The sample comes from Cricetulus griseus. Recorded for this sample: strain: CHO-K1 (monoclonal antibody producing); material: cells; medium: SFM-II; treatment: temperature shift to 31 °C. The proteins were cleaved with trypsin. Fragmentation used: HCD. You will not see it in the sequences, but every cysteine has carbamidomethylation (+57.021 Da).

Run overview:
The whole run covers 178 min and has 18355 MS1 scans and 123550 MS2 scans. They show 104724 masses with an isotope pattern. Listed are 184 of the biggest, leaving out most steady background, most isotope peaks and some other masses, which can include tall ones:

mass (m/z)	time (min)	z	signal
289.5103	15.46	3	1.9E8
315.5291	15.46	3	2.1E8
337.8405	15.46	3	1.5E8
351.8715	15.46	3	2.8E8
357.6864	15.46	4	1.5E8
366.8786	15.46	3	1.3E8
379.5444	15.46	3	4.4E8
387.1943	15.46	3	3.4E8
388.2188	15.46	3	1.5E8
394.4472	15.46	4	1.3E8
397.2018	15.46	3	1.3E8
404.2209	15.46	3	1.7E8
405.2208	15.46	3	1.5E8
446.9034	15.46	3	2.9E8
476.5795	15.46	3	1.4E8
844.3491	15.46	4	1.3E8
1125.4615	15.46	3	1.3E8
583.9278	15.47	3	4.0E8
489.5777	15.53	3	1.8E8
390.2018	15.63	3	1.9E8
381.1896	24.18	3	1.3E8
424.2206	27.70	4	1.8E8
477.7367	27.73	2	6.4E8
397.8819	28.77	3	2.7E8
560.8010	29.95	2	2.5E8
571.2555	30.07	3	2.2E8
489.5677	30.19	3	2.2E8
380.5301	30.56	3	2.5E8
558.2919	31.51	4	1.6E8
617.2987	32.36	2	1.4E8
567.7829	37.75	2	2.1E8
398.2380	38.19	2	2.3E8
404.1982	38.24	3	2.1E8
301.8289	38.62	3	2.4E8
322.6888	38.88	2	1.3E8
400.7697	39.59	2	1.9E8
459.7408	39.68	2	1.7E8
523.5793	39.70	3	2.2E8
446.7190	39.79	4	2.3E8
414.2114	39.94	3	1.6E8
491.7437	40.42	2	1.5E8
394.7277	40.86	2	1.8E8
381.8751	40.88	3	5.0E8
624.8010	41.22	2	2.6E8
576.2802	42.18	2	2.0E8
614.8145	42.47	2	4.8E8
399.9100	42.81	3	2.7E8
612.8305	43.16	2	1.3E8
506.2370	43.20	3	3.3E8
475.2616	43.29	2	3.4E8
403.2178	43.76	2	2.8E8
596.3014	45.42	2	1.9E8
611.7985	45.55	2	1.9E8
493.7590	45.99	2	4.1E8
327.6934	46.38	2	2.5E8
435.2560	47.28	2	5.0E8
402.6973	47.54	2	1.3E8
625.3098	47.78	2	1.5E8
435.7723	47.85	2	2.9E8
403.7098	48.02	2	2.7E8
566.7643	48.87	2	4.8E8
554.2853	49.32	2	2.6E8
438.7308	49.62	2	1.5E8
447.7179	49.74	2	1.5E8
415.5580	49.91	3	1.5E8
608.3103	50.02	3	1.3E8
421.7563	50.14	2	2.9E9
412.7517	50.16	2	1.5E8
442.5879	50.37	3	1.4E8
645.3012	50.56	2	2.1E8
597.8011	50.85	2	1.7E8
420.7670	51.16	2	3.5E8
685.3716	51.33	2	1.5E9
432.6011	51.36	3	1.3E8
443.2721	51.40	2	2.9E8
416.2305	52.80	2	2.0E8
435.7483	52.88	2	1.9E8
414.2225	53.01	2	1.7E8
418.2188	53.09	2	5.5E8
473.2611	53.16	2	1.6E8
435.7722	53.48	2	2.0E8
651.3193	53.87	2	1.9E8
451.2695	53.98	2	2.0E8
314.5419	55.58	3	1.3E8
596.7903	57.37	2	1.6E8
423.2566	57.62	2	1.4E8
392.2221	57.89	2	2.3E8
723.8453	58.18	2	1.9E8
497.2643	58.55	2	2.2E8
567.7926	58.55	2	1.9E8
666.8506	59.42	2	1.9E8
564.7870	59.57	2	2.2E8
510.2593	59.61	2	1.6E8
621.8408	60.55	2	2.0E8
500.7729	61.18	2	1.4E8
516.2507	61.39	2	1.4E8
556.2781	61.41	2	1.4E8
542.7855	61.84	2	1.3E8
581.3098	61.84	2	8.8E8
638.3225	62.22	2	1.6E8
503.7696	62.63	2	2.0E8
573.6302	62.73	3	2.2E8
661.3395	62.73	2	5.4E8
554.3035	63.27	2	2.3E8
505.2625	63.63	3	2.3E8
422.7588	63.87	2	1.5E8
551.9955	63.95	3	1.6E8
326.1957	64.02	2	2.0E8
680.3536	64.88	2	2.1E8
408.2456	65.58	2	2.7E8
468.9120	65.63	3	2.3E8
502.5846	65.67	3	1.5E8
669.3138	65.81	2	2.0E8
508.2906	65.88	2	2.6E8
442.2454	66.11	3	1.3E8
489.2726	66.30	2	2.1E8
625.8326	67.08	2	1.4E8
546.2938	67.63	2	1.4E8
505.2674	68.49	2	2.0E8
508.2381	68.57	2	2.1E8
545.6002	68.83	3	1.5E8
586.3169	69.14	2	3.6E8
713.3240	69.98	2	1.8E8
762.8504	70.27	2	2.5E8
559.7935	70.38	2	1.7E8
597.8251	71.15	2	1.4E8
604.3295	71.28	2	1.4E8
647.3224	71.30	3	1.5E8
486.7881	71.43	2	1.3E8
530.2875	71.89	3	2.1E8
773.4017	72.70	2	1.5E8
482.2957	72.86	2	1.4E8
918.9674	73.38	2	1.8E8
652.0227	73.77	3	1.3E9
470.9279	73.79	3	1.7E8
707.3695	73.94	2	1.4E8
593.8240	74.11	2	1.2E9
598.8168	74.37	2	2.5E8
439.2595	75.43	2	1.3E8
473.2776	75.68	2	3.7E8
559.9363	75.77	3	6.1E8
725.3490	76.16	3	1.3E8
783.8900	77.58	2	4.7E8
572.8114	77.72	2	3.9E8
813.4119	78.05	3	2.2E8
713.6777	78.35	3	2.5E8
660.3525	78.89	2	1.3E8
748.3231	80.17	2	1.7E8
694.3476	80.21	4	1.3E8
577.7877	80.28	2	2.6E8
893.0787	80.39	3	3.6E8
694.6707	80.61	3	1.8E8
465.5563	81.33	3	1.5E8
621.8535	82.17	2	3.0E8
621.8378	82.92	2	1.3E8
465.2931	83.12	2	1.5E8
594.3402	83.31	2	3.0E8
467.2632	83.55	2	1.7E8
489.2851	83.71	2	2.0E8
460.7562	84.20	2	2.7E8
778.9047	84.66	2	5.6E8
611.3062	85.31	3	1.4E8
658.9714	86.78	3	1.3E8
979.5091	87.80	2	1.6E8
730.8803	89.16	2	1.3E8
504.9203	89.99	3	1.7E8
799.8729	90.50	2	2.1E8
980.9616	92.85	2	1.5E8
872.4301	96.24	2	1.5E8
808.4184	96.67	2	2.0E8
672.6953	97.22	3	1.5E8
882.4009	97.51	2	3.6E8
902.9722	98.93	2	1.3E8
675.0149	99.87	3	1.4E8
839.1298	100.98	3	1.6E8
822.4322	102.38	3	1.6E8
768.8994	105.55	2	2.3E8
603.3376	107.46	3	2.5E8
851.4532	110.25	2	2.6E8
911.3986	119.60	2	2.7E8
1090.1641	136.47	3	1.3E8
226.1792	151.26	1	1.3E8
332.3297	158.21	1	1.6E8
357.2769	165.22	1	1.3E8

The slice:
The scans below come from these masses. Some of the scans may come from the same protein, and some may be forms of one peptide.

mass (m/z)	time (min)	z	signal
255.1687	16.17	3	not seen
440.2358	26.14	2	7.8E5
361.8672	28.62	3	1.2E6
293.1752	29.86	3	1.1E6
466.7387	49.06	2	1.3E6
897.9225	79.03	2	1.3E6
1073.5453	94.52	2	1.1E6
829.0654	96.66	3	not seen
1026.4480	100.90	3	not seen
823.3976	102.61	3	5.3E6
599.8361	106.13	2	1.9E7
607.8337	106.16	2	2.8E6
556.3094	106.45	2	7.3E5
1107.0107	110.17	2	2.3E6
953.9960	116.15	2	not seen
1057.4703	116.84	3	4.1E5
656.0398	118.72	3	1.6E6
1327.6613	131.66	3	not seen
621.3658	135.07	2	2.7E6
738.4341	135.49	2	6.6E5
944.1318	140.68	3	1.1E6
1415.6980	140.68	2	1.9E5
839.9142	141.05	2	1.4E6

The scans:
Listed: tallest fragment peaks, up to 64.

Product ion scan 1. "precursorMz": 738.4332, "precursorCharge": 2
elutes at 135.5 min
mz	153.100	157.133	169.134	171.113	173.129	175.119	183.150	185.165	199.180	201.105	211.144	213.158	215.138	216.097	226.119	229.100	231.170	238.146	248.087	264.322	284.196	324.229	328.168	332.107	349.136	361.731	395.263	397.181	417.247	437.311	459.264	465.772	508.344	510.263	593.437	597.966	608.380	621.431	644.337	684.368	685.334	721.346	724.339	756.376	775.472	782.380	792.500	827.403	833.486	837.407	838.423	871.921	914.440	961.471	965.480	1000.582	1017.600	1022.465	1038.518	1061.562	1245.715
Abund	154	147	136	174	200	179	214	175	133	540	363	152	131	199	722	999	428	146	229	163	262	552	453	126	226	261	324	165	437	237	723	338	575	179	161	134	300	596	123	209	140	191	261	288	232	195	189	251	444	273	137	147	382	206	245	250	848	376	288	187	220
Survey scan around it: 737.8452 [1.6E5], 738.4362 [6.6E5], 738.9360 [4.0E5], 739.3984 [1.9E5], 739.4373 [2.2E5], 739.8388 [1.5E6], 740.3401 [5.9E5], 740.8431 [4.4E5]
Assigned peaks: b10 1017.600, y4 459.264, b6 621.431, b5 508.344, int(PLL) 324.229, int(PMV) 328.168, y2 231.170, b4 395.263, int(LLG) 284.196, b10-NH3 1000.582, int(PLLL) 437.311, b8-NH3 775.472, b12 1245.715, y6 684.368, b8 792.500, int(GNPQ) 397.181, a6 593.437, y2-H2O 213.158, a2 157.133, y8-NH3 838.423
Sequence: LAPLLLGNPQPMVL - 90%
Source protein: Anaphase-promoting complex subunit 1 (Anapc1, A0A8C2N0R8)

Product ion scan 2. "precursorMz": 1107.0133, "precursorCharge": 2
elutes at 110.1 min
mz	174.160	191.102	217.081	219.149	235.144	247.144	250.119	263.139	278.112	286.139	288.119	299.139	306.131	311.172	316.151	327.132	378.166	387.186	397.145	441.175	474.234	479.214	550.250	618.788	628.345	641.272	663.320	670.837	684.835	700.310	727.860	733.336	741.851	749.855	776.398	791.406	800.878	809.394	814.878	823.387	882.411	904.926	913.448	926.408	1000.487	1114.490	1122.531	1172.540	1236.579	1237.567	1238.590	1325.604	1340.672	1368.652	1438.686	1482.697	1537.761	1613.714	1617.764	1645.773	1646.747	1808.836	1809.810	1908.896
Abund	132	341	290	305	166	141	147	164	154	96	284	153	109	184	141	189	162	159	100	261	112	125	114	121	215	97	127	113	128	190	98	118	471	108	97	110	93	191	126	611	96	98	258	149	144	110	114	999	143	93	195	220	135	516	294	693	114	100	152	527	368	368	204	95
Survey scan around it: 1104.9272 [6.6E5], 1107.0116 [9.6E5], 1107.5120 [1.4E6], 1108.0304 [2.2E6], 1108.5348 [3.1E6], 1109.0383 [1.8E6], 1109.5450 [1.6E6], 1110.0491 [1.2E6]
Assigned peaks: b11 1172.540, b14 1482.697, b15^2 823.387, b15 1645.773, b13 1368.652, b14^2 741.851, b16 1808.836, y2 191.102, a2 219.149, int(DT) 217.081, y3-H2O 288.119, int(NYY) 441.175, b8 913.448, int(YY) 327.132, int(PVN) 311.172, int(YV-CO) 235.144, int(YV) 263.139, int(YVD) 378.166, y4-H2O 387.186, int(NY) 278.112, int(YY-CO) 299.139, a15 1617.764, y8-H2O 926.408, int(NY-CO) 250.119, b9 1000.487, int(VDT) 316.151, b2 247.144, a13 1340.672, b13^2 684.835, b6 663.320, b15-NH3^2 814.878, int(YVDT) 479.214, b14-NH3^2 733.336, y5-H2O 550.250, int(PVNY) 474.234, y3 306.131, int(HSGD) 397.145, b16^2 904.926, b7 776.398, int(DGL) 286.139
Sequence: FVDGLMIHSGDPVNYYVDTA - 99%
Source protein: Small ribosomal subunit protein uS3 (Rps3, A0A8C2QHB3)

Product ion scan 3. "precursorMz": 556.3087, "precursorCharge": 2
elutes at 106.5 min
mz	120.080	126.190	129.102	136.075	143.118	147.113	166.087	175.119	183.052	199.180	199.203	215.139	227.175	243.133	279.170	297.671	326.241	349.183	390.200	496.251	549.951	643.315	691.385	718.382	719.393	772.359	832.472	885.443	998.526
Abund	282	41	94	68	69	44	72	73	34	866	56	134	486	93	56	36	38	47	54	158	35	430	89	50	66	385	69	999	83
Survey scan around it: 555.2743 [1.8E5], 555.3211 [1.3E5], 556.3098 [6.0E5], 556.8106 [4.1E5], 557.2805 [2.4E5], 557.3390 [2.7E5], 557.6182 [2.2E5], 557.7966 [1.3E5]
Assigned peaks: y7 885.443, a2 199.180, b2 227.175, y5 643.315, y6 772.359, Imm-F 120.080, y4 496.251, int(LE-CO) 215.139, int(LE) 243.133, y8 998.526, y1 175.119, int(LEF) 390.200, y3 349.183
Sequence: LILEFFSSR - 99%
Source protein: Anaphase-promoting complex subunit 1 (Anapc1, A0A8C2N0R8)

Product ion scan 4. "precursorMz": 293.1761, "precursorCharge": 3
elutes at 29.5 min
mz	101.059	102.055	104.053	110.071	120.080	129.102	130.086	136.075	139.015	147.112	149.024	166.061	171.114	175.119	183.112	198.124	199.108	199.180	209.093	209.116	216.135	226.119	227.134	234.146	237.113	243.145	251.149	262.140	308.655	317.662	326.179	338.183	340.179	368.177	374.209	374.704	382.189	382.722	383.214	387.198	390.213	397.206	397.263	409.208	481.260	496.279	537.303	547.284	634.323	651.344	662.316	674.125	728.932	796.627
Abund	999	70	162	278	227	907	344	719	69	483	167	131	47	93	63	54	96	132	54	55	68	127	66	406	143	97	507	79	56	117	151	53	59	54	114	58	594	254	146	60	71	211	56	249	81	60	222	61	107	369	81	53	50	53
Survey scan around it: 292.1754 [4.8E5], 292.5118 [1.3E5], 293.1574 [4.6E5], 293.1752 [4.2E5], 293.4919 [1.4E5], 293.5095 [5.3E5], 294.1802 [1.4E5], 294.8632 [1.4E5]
Assigned peaks: y1-H2O 129.102, y1 147.112, y5 651.344, y1-NH3 130.086, y6^2 382.722, y3 409.208, Imm-F 120.080, y4 537.303, y5^2 326.179, a2 199.180, y5-NH3^2 317.662, y6-NH3^2 374.209, y5-NH3 634.323, y2 262.140, int(NKF) 390.213
Sequence: LLNKFDK - 99%
Source protein: Aspartyl/asparaginyl beta-hydroxylase (Asph, A0A8C2MVD9)
Likely co-fragmented peptide: IHMVYSK (3+), giving y2 234.146, b2 251.149, b3 382.189, y3 397.206, b4 481.260, y4 496.279

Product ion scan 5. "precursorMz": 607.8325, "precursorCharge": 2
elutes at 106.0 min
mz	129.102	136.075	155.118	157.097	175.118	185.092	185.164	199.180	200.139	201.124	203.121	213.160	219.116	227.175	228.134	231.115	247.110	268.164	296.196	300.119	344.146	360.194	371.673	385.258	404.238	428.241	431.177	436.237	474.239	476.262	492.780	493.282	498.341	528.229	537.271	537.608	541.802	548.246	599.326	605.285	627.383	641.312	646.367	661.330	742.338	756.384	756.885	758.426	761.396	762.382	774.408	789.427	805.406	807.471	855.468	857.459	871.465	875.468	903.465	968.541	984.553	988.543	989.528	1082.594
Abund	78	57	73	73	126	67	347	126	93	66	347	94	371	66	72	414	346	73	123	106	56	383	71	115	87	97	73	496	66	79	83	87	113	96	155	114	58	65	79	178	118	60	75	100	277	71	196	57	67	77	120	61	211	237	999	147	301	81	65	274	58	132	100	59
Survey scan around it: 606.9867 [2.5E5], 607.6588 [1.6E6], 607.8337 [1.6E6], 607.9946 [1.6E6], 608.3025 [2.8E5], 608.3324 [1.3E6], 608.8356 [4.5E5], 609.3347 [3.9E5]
Assigned peaks: y7^2 436.237, b2 231.115, a2 203.121, y7 871.465, y7-CH4SO 807.471, y1 175.118, y6 774.408, y5 627.383, y3 385.258, y4 498.341, y8^2 iso1 493.282, y7-CH4SO^2 404.238, y8^2 492.780, p-NH3^2 599.326, y8 984.553
Sequence: MVLPM[+15.9949]ELPIR - 75%; else M[+15.9949]VLPMELPIR - 25%
Positional isomers that this scan does not fully resolve.
Source protein: Cytochrome c oxidase subunit 2 (COX2, Q8WBA9)

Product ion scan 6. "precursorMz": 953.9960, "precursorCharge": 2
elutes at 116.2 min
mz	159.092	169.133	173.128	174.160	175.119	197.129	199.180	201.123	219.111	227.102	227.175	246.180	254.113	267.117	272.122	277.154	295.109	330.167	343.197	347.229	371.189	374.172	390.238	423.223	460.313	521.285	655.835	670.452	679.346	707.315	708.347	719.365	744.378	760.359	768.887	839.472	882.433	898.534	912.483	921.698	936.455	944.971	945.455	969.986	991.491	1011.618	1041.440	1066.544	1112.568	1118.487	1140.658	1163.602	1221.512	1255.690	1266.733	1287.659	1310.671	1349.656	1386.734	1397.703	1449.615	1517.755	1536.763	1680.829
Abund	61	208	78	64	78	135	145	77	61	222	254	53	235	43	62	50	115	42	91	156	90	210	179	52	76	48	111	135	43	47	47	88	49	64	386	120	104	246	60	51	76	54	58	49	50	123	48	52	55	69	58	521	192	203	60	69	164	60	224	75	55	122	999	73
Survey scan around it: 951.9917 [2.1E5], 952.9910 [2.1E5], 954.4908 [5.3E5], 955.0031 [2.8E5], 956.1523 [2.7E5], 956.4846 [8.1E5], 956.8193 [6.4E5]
Assigned peaks: b2 227.175, y8 898.534, y12 1386.734, y11 1255.690, b3 390.238, y3 347.229, a2 199.180, y6 670.452, y9 1011.618, y13 1517.755, y4 460.313, y14 1680.829, y10 1140.658, y2 246.180, b4 521.285
Sequence: ILYMMDEINNPIITVK - 99%
Source protein: Cytochrome c oxidase subunit 2 (COX2, Q8WBA9)

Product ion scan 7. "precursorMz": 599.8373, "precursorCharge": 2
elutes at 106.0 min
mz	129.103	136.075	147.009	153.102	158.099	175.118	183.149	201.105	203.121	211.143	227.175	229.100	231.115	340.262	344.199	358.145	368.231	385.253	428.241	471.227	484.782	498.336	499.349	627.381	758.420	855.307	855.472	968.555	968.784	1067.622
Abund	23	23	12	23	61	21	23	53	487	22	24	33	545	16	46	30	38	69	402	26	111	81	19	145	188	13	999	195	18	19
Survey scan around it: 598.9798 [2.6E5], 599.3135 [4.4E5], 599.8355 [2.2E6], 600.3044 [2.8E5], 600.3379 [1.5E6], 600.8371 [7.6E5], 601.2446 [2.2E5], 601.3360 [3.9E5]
Assigned peaks: y7 855.472, b2 231.115, a2 203.121, y7^2 428.241, y8 968.555, y6 758.420, y5 627.381, y8^2 484.782, y4 498.336, y3 385.253, int(PM-CO) 201.105, b3 344.199, y3-NH3 368.231, int(PM) 229.100, int(PME) 358.145, int(LPME) 471.227, int(LP-CO) 183.149, int(LP) 211.143, y1 175.118, y9 1067.622
Sequence: MVLPMELPIR - 99%
Source protein: Cytochrome c oxidase subunit 2 (COX2, Q8WBA9)

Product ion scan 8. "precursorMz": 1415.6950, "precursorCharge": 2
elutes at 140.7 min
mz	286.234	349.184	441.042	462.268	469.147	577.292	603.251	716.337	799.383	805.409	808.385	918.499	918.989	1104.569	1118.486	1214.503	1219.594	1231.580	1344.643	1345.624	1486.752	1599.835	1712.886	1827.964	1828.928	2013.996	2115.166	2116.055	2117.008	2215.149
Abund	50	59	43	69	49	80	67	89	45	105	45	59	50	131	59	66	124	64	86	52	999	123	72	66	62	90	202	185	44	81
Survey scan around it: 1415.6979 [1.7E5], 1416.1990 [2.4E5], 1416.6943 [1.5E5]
Assigned peaks: y13 1486.752, y9 1104.569, y10 1219.594, y14 1599.835, y7 805.409, y18 2013.996, b7 716.337, b13 1344.643, y5 577.292, y4 462.268, y16 1827.964, b12 1231.580, y3 349.184, y8 918.499, b11 1118.486, b8-H2O 799.383
Sequence: IQGCSAVTGEDLLPGIDWLLDDISSR - 99%
Source protein: ADP-ribosylation factor-like protein 2 (Arl2, A0A9J7FT18)

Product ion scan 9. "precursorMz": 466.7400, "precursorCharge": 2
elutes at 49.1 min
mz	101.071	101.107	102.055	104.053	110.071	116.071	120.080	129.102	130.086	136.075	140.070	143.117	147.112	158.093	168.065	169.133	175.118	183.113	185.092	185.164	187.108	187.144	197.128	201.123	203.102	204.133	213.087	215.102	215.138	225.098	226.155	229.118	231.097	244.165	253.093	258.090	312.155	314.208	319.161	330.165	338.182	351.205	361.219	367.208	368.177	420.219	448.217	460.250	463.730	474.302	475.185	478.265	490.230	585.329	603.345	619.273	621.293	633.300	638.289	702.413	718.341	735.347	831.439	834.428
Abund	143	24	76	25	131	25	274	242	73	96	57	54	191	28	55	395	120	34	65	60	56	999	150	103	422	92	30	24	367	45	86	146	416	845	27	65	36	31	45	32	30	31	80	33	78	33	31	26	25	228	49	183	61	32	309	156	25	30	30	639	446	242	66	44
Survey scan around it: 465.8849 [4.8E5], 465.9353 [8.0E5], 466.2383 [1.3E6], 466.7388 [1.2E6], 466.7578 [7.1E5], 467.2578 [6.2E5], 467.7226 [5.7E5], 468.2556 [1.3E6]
Assigned peaks: a2 187.144, y2 244.165, y6 718.341, b2 215.138, y1-H2O 129.102, y1 147.112, y5 619.273, b2-H2O 197.128, y2-H2O 226.155, Imm-E 102.055, y1-NH3 130.086, y4 490.230, int(VEMD) 475.185, b3 314.208, Imm-M 104.053, Imm-K 101.107
Sequence: TLVEMDPK - 99%
Source protein: Kelch domain containing 4 (Klhdc4, G3GRV0)
Likely co-fragmented peptide: TEVELSVR (2+), giving y1 175.118, b2 231.097, b3 330.165, y3 361.219, y4 474.302, y5 603.345, y6 702.413

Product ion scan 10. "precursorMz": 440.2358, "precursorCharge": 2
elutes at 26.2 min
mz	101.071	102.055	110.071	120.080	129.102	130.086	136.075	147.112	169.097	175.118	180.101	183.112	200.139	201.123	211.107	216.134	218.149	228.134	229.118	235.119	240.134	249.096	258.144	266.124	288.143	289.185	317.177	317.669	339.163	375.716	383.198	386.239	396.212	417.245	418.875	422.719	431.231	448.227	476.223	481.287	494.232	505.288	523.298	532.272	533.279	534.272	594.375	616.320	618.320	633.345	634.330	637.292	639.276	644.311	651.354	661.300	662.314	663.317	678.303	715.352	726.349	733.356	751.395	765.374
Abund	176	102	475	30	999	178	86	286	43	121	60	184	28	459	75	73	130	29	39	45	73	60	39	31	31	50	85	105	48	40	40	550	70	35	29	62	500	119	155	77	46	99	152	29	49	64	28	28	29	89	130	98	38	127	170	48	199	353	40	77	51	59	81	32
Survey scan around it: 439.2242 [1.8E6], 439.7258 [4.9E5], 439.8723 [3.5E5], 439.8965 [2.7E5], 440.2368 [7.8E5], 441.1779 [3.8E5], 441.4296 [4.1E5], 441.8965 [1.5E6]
Assigned peaks: b3 386.239, p-H2O^2 431.231, y4-H2O 476.223, y1 175.118, Imm-E 102.055, b2-H2O 240.134, y6-H2O 733.356, y4 494.232, b2 258.144, b5 618.320
Sequence: KEKMTSR - 55%
Source protein: Nuclear receptor-interacting protein 1 (Nrip1, A0A9J7FWG4), if the peptide is right

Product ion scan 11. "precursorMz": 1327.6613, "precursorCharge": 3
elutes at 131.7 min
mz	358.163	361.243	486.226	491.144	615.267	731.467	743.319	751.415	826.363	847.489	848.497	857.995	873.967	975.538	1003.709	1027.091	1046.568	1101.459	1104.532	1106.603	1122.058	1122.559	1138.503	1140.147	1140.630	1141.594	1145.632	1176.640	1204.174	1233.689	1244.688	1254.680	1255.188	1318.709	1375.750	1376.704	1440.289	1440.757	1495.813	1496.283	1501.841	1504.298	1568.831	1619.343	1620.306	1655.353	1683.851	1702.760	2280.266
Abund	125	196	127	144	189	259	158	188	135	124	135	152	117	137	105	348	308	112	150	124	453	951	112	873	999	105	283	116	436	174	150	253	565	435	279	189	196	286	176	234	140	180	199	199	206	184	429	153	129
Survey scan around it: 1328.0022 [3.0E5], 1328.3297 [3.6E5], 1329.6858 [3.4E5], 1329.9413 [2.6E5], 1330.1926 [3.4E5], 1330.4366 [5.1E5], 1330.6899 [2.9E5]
Assigned peaks: y21^2 1140.147, y24^2 iso1 1255.188, y23^2 1204.174, y26^2 1318.709, y19^2 1027.091, y10 1046.568, y11 1145.632, y27^2 1375.750, y7 731.467, y24^2 1254.680, y30^2 1568.831, y31^2 1619.343, y3 361.243, y28^2 1440.289, b5 615.267, y14^2 751.415, y29^2 1504.298, b7 743.319, y12 1244.688, y14 1501.841, y9 975.538, y16-H2O^2 848.497, b8-H2O 826.363, b4 486.226, b3 358.163, b10 1101.459
Sequence: VEEQEGATEQENGATGAPEPLEVIKEVVAEDGTVITIK at M+1 - 90%; else VEEQEGATEQEN[+0.9840]GATGAPEPLEVIKEVVAEDGTVITIK - 10%
The 1 Da shift has two readings: isotope or deamidation.
Source protein: Kelch domain containing 4 (Klhdc4, G3GRV0)

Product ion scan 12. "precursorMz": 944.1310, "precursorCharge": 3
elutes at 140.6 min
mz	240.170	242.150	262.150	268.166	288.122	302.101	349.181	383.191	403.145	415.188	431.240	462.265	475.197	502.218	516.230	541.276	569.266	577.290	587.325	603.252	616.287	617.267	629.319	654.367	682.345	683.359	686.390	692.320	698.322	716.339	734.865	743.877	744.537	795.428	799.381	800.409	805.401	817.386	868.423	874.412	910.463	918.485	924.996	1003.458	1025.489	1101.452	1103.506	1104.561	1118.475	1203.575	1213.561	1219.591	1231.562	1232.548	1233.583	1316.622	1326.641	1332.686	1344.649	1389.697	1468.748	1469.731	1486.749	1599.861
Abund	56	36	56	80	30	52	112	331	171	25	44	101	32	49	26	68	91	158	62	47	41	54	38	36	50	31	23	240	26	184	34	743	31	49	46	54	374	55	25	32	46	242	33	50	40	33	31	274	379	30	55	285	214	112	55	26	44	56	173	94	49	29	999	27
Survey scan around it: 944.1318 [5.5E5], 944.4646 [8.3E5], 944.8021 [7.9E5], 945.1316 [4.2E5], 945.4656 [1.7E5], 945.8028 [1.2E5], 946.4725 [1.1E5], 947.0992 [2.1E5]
The same neutral mass as scan 8, in a different charge state and at about the same time. The peaks in common include scan 8's y3, y4, y5, y7, y8, y9, y10 and y13.
Assigned peaks: y13 1486.749, y13^2 743.877, b11 1118.475, y7 805.401, int(PGID) 383.191, y10 1219.591, y9 1104.561, y8 918.485, y6 692.320, b12 1231.562, b7 716.339, b13 1344.649, int(TGED) 403.145, y5 577.290, y3 349.181, y4 462.265, y12 1389.697, int(PGIDW) 569.266, int(LPG) 268.166, y11 1332.686, y2 262.150, b12-H2O 1213.561, b8 817.386, b6 617.267, b10 1003.458, y13-H2O 1468.748, b8-H2O 799.381, b13-H2O 1326.641, b2 242.150, y13-H2O^2 734.865, b11-NH3 1101.452, b9 874.412, y13-NH3 1469.731, b7-H2O 698.322
Sequence: IQGCSAVTGEDLLPGIDWLLDDISSR - 99%
Source protein: ADP-ribosylation factor-like protein 2 (Arl2, A0A9J7FT18)

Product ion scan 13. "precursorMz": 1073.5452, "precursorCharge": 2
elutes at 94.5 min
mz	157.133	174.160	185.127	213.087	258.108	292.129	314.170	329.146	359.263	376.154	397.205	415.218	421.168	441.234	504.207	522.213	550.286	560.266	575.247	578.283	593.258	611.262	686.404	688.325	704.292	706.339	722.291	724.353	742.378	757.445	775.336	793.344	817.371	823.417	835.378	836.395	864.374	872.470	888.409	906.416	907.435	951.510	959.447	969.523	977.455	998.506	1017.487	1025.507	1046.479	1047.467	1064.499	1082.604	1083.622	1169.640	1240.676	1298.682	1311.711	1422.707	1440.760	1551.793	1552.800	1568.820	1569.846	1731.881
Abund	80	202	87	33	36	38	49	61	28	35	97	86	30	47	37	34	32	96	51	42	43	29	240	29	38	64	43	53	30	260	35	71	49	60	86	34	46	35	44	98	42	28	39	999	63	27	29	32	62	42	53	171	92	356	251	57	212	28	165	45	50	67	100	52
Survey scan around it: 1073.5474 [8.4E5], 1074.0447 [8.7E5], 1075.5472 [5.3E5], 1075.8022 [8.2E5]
Assigned peaks: y9 969.523, y11 1169.640, y7 757.445, y12 1240.676, y6 686.404, y13 1311.711, y10 1082.604, y14 1440.760, b8 906.416, b4-H2O 397.205, b5-H2O 560.266, b2 185.127, b7 835.378, b4 415.218, a2 157.133, y15 1568.820, b6 706.339, b9 977.455, b10-H2O 1046.479, int(QEA) 329.146, b10 1064.499, y16 1731.881, y15-NH3 iso1 1552.800, b7-H2O 817.371, b3 314.170, int(PTEL) 441.234, y15-NH3 1551.793, b8-H2O 888.409, b5 578.283, b10-NH3 1047.467, b9-H2O 959.447, int(YQ) 292.129, int(QE) 258.108, y8 872.470, int(PD) 213.087, a5 550.286, int(YQE) 421.168, b6-H2O 688.325, int(PDAPTE) 611.262, y9-H2O 951.510, y3 359.263
Sequence: AIETYQEAASLPDAPTELVK - 99%
Source protein: Aspartyl/asparaginyl beta-hydroxylase (Asph, A0A8C2MVD9)

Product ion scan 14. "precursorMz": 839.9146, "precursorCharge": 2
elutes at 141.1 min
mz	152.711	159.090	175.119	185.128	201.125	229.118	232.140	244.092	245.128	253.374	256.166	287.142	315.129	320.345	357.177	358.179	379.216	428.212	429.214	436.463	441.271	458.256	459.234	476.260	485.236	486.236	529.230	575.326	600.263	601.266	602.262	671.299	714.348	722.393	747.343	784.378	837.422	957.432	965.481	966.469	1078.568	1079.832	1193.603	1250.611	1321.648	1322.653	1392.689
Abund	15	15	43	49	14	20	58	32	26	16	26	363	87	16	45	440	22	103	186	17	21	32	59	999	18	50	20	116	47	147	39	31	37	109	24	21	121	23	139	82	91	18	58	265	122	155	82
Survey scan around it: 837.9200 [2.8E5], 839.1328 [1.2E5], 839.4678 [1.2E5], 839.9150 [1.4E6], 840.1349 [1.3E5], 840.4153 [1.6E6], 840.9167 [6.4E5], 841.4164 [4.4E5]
Assigned peaks: y4 476.260, b3 358.179, b2 287.142, y11 1250.611, b4 429.214, y12 iso1 1322.653, b6 601.266, y8 965.481, y12 1321.648, y7 837.422, y5 575.326, y6 722.393, y9 1078.568, int(AAGD) 315.129, y13 1392.689, y4-NH3 459.234, y2 232.140, y10 1193.603, b5 486.236, int(IA) 185.128, int(DLQ) 357.177, y1 175.119, b7 714.348, int(QD) 244.092, int(IAA) 256.166, int(PF) 245.128, b9 957.432, int(DL) 229.118, int(DL-CO) 201.125
Sequence: [+42.0106]-MIAAGDLQDFVPFGR - 99%
Source protein: Anaphase-promoting complex subunit 1 (Anapc1, A0A8C2N0R8)

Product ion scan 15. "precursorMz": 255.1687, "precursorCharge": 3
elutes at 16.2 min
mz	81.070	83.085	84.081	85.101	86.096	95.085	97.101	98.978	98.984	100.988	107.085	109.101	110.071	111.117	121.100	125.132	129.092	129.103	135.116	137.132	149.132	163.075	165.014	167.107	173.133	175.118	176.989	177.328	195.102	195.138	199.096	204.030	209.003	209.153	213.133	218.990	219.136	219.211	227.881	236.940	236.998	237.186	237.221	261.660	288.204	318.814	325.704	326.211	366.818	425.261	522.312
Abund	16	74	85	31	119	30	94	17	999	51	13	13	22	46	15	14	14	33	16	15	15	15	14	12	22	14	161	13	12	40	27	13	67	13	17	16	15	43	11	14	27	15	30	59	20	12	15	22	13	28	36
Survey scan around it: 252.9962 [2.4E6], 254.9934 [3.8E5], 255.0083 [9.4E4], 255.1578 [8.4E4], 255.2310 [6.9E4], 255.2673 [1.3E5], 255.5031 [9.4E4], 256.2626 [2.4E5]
Assigned peaks: no assignments
Sequence: not identified

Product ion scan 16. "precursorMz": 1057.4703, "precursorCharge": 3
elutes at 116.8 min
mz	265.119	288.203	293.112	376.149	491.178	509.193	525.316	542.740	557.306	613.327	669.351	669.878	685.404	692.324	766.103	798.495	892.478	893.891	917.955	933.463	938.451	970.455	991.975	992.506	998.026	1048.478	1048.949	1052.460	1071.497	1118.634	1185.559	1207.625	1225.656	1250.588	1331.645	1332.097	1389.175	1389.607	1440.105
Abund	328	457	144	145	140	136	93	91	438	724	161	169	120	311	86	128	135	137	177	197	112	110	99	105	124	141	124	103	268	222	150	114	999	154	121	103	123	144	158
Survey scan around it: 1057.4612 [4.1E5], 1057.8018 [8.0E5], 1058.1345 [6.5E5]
Assigned peaks: y11 1225.656, y11^2 613.327, y2 288.203, y5 557.306, a2 265.119, y18^2 1071.497, y16^2 917.955, y12^2 669.878, y20^2 1185.559, b3-H2O 376.149, b2 293.112, b4-H2O 491.178, b4 509.193, y7 798.495, y6 685.404, y11-H2O 1207.625
Sequence: EYTDYEDLCFDSYMIPTNDLKPGDLR - 90%
Source protein: Cytochrome c oxidase subunit 2 (COX2, Q8WBA9)

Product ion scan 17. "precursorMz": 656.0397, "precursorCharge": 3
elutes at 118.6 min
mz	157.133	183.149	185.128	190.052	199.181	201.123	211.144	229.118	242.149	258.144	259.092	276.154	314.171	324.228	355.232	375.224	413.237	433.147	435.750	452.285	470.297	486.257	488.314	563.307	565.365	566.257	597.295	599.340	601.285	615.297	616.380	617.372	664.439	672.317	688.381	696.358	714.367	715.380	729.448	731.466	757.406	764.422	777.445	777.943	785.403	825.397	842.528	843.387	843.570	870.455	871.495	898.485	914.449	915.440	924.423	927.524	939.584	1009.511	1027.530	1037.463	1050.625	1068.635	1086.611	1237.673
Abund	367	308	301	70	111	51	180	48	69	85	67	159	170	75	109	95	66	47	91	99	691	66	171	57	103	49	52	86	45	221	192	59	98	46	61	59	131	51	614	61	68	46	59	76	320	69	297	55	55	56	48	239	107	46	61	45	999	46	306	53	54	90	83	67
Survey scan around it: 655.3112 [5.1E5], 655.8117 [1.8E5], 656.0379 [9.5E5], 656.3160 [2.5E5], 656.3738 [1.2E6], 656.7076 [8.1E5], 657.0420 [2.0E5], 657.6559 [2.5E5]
Assigned peaks: y8 939.584, y8^2 470.297, y6 729.448, a2 157.133, b7 785.403, int(PL-CO) 183.149, b9 1027.530, b2 185.128, y7 842.528, b8 898.485, int(PL) 211.144, y4 488.314, b3 314.171, y2 276.154, int(LLQ) 355.232, int(PLLQ) 452.285, int(PLLQLV) 664.439, y3 375.224, y9 1068.635, y5-NH3 599.340, y2-H2O 258.144, y13^2 iso1 777.943, int(PLL) 324.228, int(LQ) 242.149, a7 757.406, b11 1237.673, int(KDEL) 486.257, b4 413.237, y13^2 777.445, y9-H2O 1050.625, int(EV-CO) 201.123, int(EV) 229.118, b9-H2O 1009.511
Sequence: LAEVKDELEPLLQLVEK - 99%
Source protein: Something about silencing protein 10 (Utp3, A0A061IKI3)

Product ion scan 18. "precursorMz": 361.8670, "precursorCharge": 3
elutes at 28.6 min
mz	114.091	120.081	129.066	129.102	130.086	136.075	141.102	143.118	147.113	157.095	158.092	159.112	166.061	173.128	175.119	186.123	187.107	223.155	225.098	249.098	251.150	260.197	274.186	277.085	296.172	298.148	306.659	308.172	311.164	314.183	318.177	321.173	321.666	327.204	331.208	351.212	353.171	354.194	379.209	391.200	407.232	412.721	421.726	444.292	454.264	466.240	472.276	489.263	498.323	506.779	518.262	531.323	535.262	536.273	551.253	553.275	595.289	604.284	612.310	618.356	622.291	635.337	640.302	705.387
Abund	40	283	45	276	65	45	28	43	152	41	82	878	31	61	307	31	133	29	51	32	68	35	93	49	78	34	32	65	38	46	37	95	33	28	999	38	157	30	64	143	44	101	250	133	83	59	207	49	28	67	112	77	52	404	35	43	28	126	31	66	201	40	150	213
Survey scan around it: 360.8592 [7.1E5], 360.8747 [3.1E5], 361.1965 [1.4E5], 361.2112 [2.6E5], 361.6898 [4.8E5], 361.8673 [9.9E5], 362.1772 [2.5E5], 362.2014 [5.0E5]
Assigned peaks: y3 331.208, y1 175.119, int(GV-CO) 129.102, y8^2 421.726, y7 705.387, b7-H2O 622.291, b7 640.302, y4 444.292, y8-H2O^2 412.721, y2 274.186, y1-NH3 158.092, y5 531.323, int(IH) 251.150, y10^2 506.779, y6 618.356, int(GIH) 308.172, b4 379.209, b5 466.240, b6-H2O 535.262, int(HS) 225.098, y3-NH3 314.183, b2 129.066, b6 553.275, int(GV) 157.095, a4 351.212, a7 612.310, int(IH-CO) 223.155
Sequence: AGIHSSSIGVR - 99%
Source protein: HEAT repeat-containing protein 3 (Heatr3, A0A8C2N3W2)

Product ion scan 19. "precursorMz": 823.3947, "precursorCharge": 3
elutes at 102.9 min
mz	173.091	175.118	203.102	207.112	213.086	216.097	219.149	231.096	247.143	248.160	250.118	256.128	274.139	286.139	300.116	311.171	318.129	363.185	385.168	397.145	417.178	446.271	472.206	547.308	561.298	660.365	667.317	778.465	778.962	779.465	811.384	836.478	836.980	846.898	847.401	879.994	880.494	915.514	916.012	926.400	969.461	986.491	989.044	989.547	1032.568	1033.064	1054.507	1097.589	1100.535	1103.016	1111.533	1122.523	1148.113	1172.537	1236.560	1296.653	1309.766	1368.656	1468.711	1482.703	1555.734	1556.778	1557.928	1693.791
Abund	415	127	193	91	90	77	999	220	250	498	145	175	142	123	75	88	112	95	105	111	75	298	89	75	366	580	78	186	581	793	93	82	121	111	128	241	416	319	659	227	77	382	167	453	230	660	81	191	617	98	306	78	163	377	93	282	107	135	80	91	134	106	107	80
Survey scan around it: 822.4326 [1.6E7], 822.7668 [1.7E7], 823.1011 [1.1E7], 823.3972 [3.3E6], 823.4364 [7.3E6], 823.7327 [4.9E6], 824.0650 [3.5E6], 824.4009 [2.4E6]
Against scan 2, this peptide measures about 255.15 Da heavier. The peaks in common include scan 2's b2, b11, b13 and b14.
Assigned peaks: a2 219.149, y9 1100.535, y6 660.365, y8 986.491, b11 1172.537, y5 561.298, y20^2 1111.533, y4 446.271, y11 1296.653, b2 247.143, b13 1368.656, y14 1555.734, y15^2 iso1 847.401, y1 175.118, int(DGL) 286.139, int(HSGD) 397.145, y15^2 846.898, y20-NH3^2 1103.016, b14 1482.703, int(PVN) 311.171, y13 1468.711, y8-NH3 969.461, int(DGLM) 417.178
Sequence: FVDGLMIHSGDPVNYYVDTAVR - 99%
Source protein: Small ribosomal subunit protein uS3 (Rps3, A0A8C2QHB3)

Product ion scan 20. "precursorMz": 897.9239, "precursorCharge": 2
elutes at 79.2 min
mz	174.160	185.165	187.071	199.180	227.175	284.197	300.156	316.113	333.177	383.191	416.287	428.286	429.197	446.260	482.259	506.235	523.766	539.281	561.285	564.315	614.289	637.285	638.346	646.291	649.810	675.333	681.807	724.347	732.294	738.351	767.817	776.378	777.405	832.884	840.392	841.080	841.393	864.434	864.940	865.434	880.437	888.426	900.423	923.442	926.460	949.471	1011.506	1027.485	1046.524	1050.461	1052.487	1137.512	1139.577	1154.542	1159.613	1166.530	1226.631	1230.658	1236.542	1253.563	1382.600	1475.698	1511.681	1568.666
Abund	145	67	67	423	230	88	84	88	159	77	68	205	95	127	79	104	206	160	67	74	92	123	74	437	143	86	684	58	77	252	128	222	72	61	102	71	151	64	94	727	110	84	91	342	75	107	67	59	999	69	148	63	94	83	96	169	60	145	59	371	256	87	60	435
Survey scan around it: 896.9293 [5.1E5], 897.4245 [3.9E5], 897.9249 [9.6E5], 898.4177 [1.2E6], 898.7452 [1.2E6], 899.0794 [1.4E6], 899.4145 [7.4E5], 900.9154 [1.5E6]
Assigned peaks: y14 1568.666, a2 199.180, y11 1253.563, y8 923.442, y12 1382.600, b2 227.175, y7 776.378, y10 1166.530, y3 333.177, y9 1052.487, y4 446.260, int(LGEE) 429.197, b3 284.197, int(GEE) 316.113, y6 675.333, int(LGE) 300.156, y5 561.285, y11-NH3 1236.542
Sequence: ILGEESNEFTNDLGEK - 99%
Source protein: Inositol polyphosphate 1-phosphatase (LOC100755639, A0A9J7FBF3)

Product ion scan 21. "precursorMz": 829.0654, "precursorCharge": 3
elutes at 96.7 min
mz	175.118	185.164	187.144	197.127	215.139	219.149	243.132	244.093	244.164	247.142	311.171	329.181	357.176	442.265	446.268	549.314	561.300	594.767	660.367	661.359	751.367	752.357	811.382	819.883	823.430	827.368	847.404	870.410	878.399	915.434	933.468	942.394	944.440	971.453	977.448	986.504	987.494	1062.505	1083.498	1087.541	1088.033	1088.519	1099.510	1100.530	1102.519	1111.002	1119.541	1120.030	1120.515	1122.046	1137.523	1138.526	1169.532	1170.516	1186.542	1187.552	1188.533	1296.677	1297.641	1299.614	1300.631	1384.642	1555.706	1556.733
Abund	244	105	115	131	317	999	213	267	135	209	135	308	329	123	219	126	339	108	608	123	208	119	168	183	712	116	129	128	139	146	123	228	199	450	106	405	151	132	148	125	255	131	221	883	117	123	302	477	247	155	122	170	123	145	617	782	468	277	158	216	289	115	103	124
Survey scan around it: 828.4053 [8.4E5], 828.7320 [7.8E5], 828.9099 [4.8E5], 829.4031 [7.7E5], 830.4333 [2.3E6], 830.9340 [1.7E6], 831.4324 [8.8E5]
Assigned peaks: a2 219.149, y7 823.430, y6 660.367, y20^2 1120.030, b11 1188.533, y8 986.504, y5 561.300, y1 175.118, y4 446.268, b2 247.142, y11 1297.641, y9-H2O 1083.498, b11-H2O 1170.516, y19^2 1062.505, y15^2 847.404, y14 1556.733, y20-H2O^2 1111.002, y21^2 1169.532, b13 1384.642, b11^2 594.767, y17^2 977.448
Sequence: FVDGLM[+15.9949]IHSGDPVN[+0.9840]YYVDTAVR - 25%
Source protein: Small ribosomal subunit protein uS3 (Rps3, A0A8C2QHB3), if the peptide is right

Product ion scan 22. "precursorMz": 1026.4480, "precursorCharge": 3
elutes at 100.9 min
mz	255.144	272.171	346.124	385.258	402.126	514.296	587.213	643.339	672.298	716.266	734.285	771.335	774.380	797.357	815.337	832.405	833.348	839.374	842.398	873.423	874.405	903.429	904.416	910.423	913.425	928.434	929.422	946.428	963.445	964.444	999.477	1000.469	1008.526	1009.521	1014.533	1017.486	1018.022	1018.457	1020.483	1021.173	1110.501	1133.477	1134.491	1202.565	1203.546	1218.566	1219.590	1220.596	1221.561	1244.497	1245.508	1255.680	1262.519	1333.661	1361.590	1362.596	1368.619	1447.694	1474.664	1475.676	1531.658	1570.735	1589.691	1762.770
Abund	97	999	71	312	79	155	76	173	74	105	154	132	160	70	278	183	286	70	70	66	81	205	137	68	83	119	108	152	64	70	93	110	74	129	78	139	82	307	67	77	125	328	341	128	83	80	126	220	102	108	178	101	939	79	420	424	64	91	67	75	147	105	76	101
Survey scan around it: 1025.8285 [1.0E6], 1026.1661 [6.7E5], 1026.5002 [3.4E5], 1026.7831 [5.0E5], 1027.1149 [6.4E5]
Assigned peaks: y2 272.171, y10 1262.519, y11 iso1 1362.596, y11 1361.590, y9 1133.477, y3 385.258, y8 1018.457, b8 833.348, b8-H2O 815.337, y7 903.429, y10-NH3 1245.508, y5 643.339, y6 774.380, y4 514.296, b7 734.285, b9 946.428, b10 1017.486, b12 1202.565, b9-H2O 928.434, y10-H2O 1244.497, b7-H2O 716.266, y2-NH3 255.144, b10-H2O 999.477, int(NGDD) 402.126, y13 1589.691, y12 iso1 1475.676, y11-H2O^2 672.298, int(TED) 346.124, y12 1474.664
Sequence: TASETEDVIANANGDDLVEDDEMEEIPR - 99%
Source protein: HEAT repeat-containing protein 3 (Heatr3, A0A8C2N3W2)

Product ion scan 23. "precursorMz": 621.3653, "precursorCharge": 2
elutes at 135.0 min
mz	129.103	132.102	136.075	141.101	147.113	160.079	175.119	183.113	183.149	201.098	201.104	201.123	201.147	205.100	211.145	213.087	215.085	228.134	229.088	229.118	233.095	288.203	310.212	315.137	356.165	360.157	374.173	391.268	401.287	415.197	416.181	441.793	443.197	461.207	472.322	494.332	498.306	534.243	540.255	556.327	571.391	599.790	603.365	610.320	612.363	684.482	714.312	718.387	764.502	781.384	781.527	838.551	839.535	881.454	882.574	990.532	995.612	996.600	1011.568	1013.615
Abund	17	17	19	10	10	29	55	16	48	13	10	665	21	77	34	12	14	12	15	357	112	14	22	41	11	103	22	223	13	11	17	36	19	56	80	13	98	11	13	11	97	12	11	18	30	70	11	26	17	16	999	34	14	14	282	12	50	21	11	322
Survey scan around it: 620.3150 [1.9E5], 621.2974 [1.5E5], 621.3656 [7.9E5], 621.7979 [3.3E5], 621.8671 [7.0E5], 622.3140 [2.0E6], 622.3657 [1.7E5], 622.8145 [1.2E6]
Assigned peaks: y7 781.527, a2 201.123, b2 229.118, y9 1013.615, y8 882.574, y7^2 391.268, int(MT) 233.095, b3 360.157, y9-H2O^2 498.306, y5 571.391, y4 472.322, int(MT-CO) 205.100, y6 684.482, b4 461.207, y1 175.119, y9-H2O 995.612, int(PL-CO) 183.149, y8^2 441.793, int(PL) 211.145, p-H2O^2 612.363, int(PLV) 310.212, y9-NH3 996.600, b4-H2O 443.197, y7-NH3 764.502, y2 288.203, int(MT-H2O) 215.085, y3 401.287, int(PLVAL) 494.332
Sequence: DIMTPLVALLR - 99%
Source protein: HEAT repeat-containing protein 3 (Heatr3, A0A8C2N3W2)

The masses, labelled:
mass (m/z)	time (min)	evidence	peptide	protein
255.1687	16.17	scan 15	not assigned	-
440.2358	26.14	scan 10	KEKMTSR (uncertain)	Nrip1, if the peptide is right
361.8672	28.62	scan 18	AGIHSSSIGVR	Heatr3
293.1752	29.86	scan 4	LLNKFDK	Asph
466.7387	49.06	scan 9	TLVEMDPK	Klhdc4
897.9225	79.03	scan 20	ILGEESNEFTNDLGEK	Inositol polyphosphate 1-phosphatase (A0A9J7FBF3)
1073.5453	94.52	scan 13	AIETYQEAASLPDAPTELVK	Asph
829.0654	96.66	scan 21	FVDGLM[+15.9949]IHSGDPVN[+0.9840]YYVDTAVR (only a guess)	Rps3, if the peptide is right
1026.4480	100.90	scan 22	TASETEDVIANANGDDLVEDDEMEEIPR	Heatr3
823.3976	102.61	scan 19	FVDGLMIHSGDPVNYYVDTAVR	Rps3
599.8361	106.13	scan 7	MVLPMELPIR	COX2
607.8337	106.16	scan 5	MVLPM[+15.9949]ELPIR (site uncertain)	COX2
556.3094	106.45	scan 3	LILEFFSSR	Anapc1
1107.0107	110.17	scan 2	FVDGLMIHSGDPVNYYVDTA	Rps3
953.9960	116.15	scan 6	ILYMMDEINNPIITVK	COX2
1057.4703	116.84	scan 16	EYTDYEDLCFDSYMIPTNDLKPGDLR	COX2
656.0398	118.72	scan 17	LAEVKDELEPLLQLVEK	Utp3
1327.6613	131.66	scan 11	VEEQEGATEQENGATGAPEPLEVIKEVVAEDGTVITIK at M+1	Klhdc4
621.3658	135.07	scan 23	DIMTPLVALLR	Heatr3
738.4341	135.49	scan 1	LAPLLLGNPQPMVL	Anapc1
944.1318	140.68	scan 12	IQGCSAVTGEDLLPGIDWLLDDISSR	Arl2
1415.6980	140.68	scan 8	IQGCSAVTGEDLLPGIDWLLDDISSR	Arl2
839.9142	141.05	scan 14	[+42.0106]-MIAAGDLQDFVPFGR	Anapc1

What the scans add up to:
- Scans 1, 3 and 14: 3 peptides of Anaphase-promoting complex subunit 1 (Anapc1, A0A8C2N0R8). These scans cover residues 11-25, 1816-1824 and 1931-1944 of its 1944 residues.
- Scans 2 and 19: 2 peptides of Small ribosomal subunit protein uS3 (Rps3, A0A8C2QHB3). These scans cover residues 190-211 of its 281 residues. Scan 21 may belong here too.
- Scans 4 and 13: 2 peptides of Aspartyl/asparaginyl beta-hydroxylase (Asph, A0A8C2MVD9). These scans cover residues 318-324 and 386-405 of its 743 residues.
- Scans 5, 6, 7 and 16: 3 peptides of Cytochrome c oxidase subunit 2 (COX2, Q8WBA9). These scans cover residues 83-98, 109-134 and 142-151 of its 227 residues.
- Scans 9 and 11: 2 peptides of Kelch domain containing 4 (Klhdc4, G3GRV0). These scans cover residues 362-399 and 476-483 of its 589 residues.
- Scans 18, 22 and 23: 3 peptides of HEAT repeat-containing protein 3 (Heatr3, A0A8C2N3W2). These scans cover residues 122-132, 305-332 and 546-556 of its 680 residues.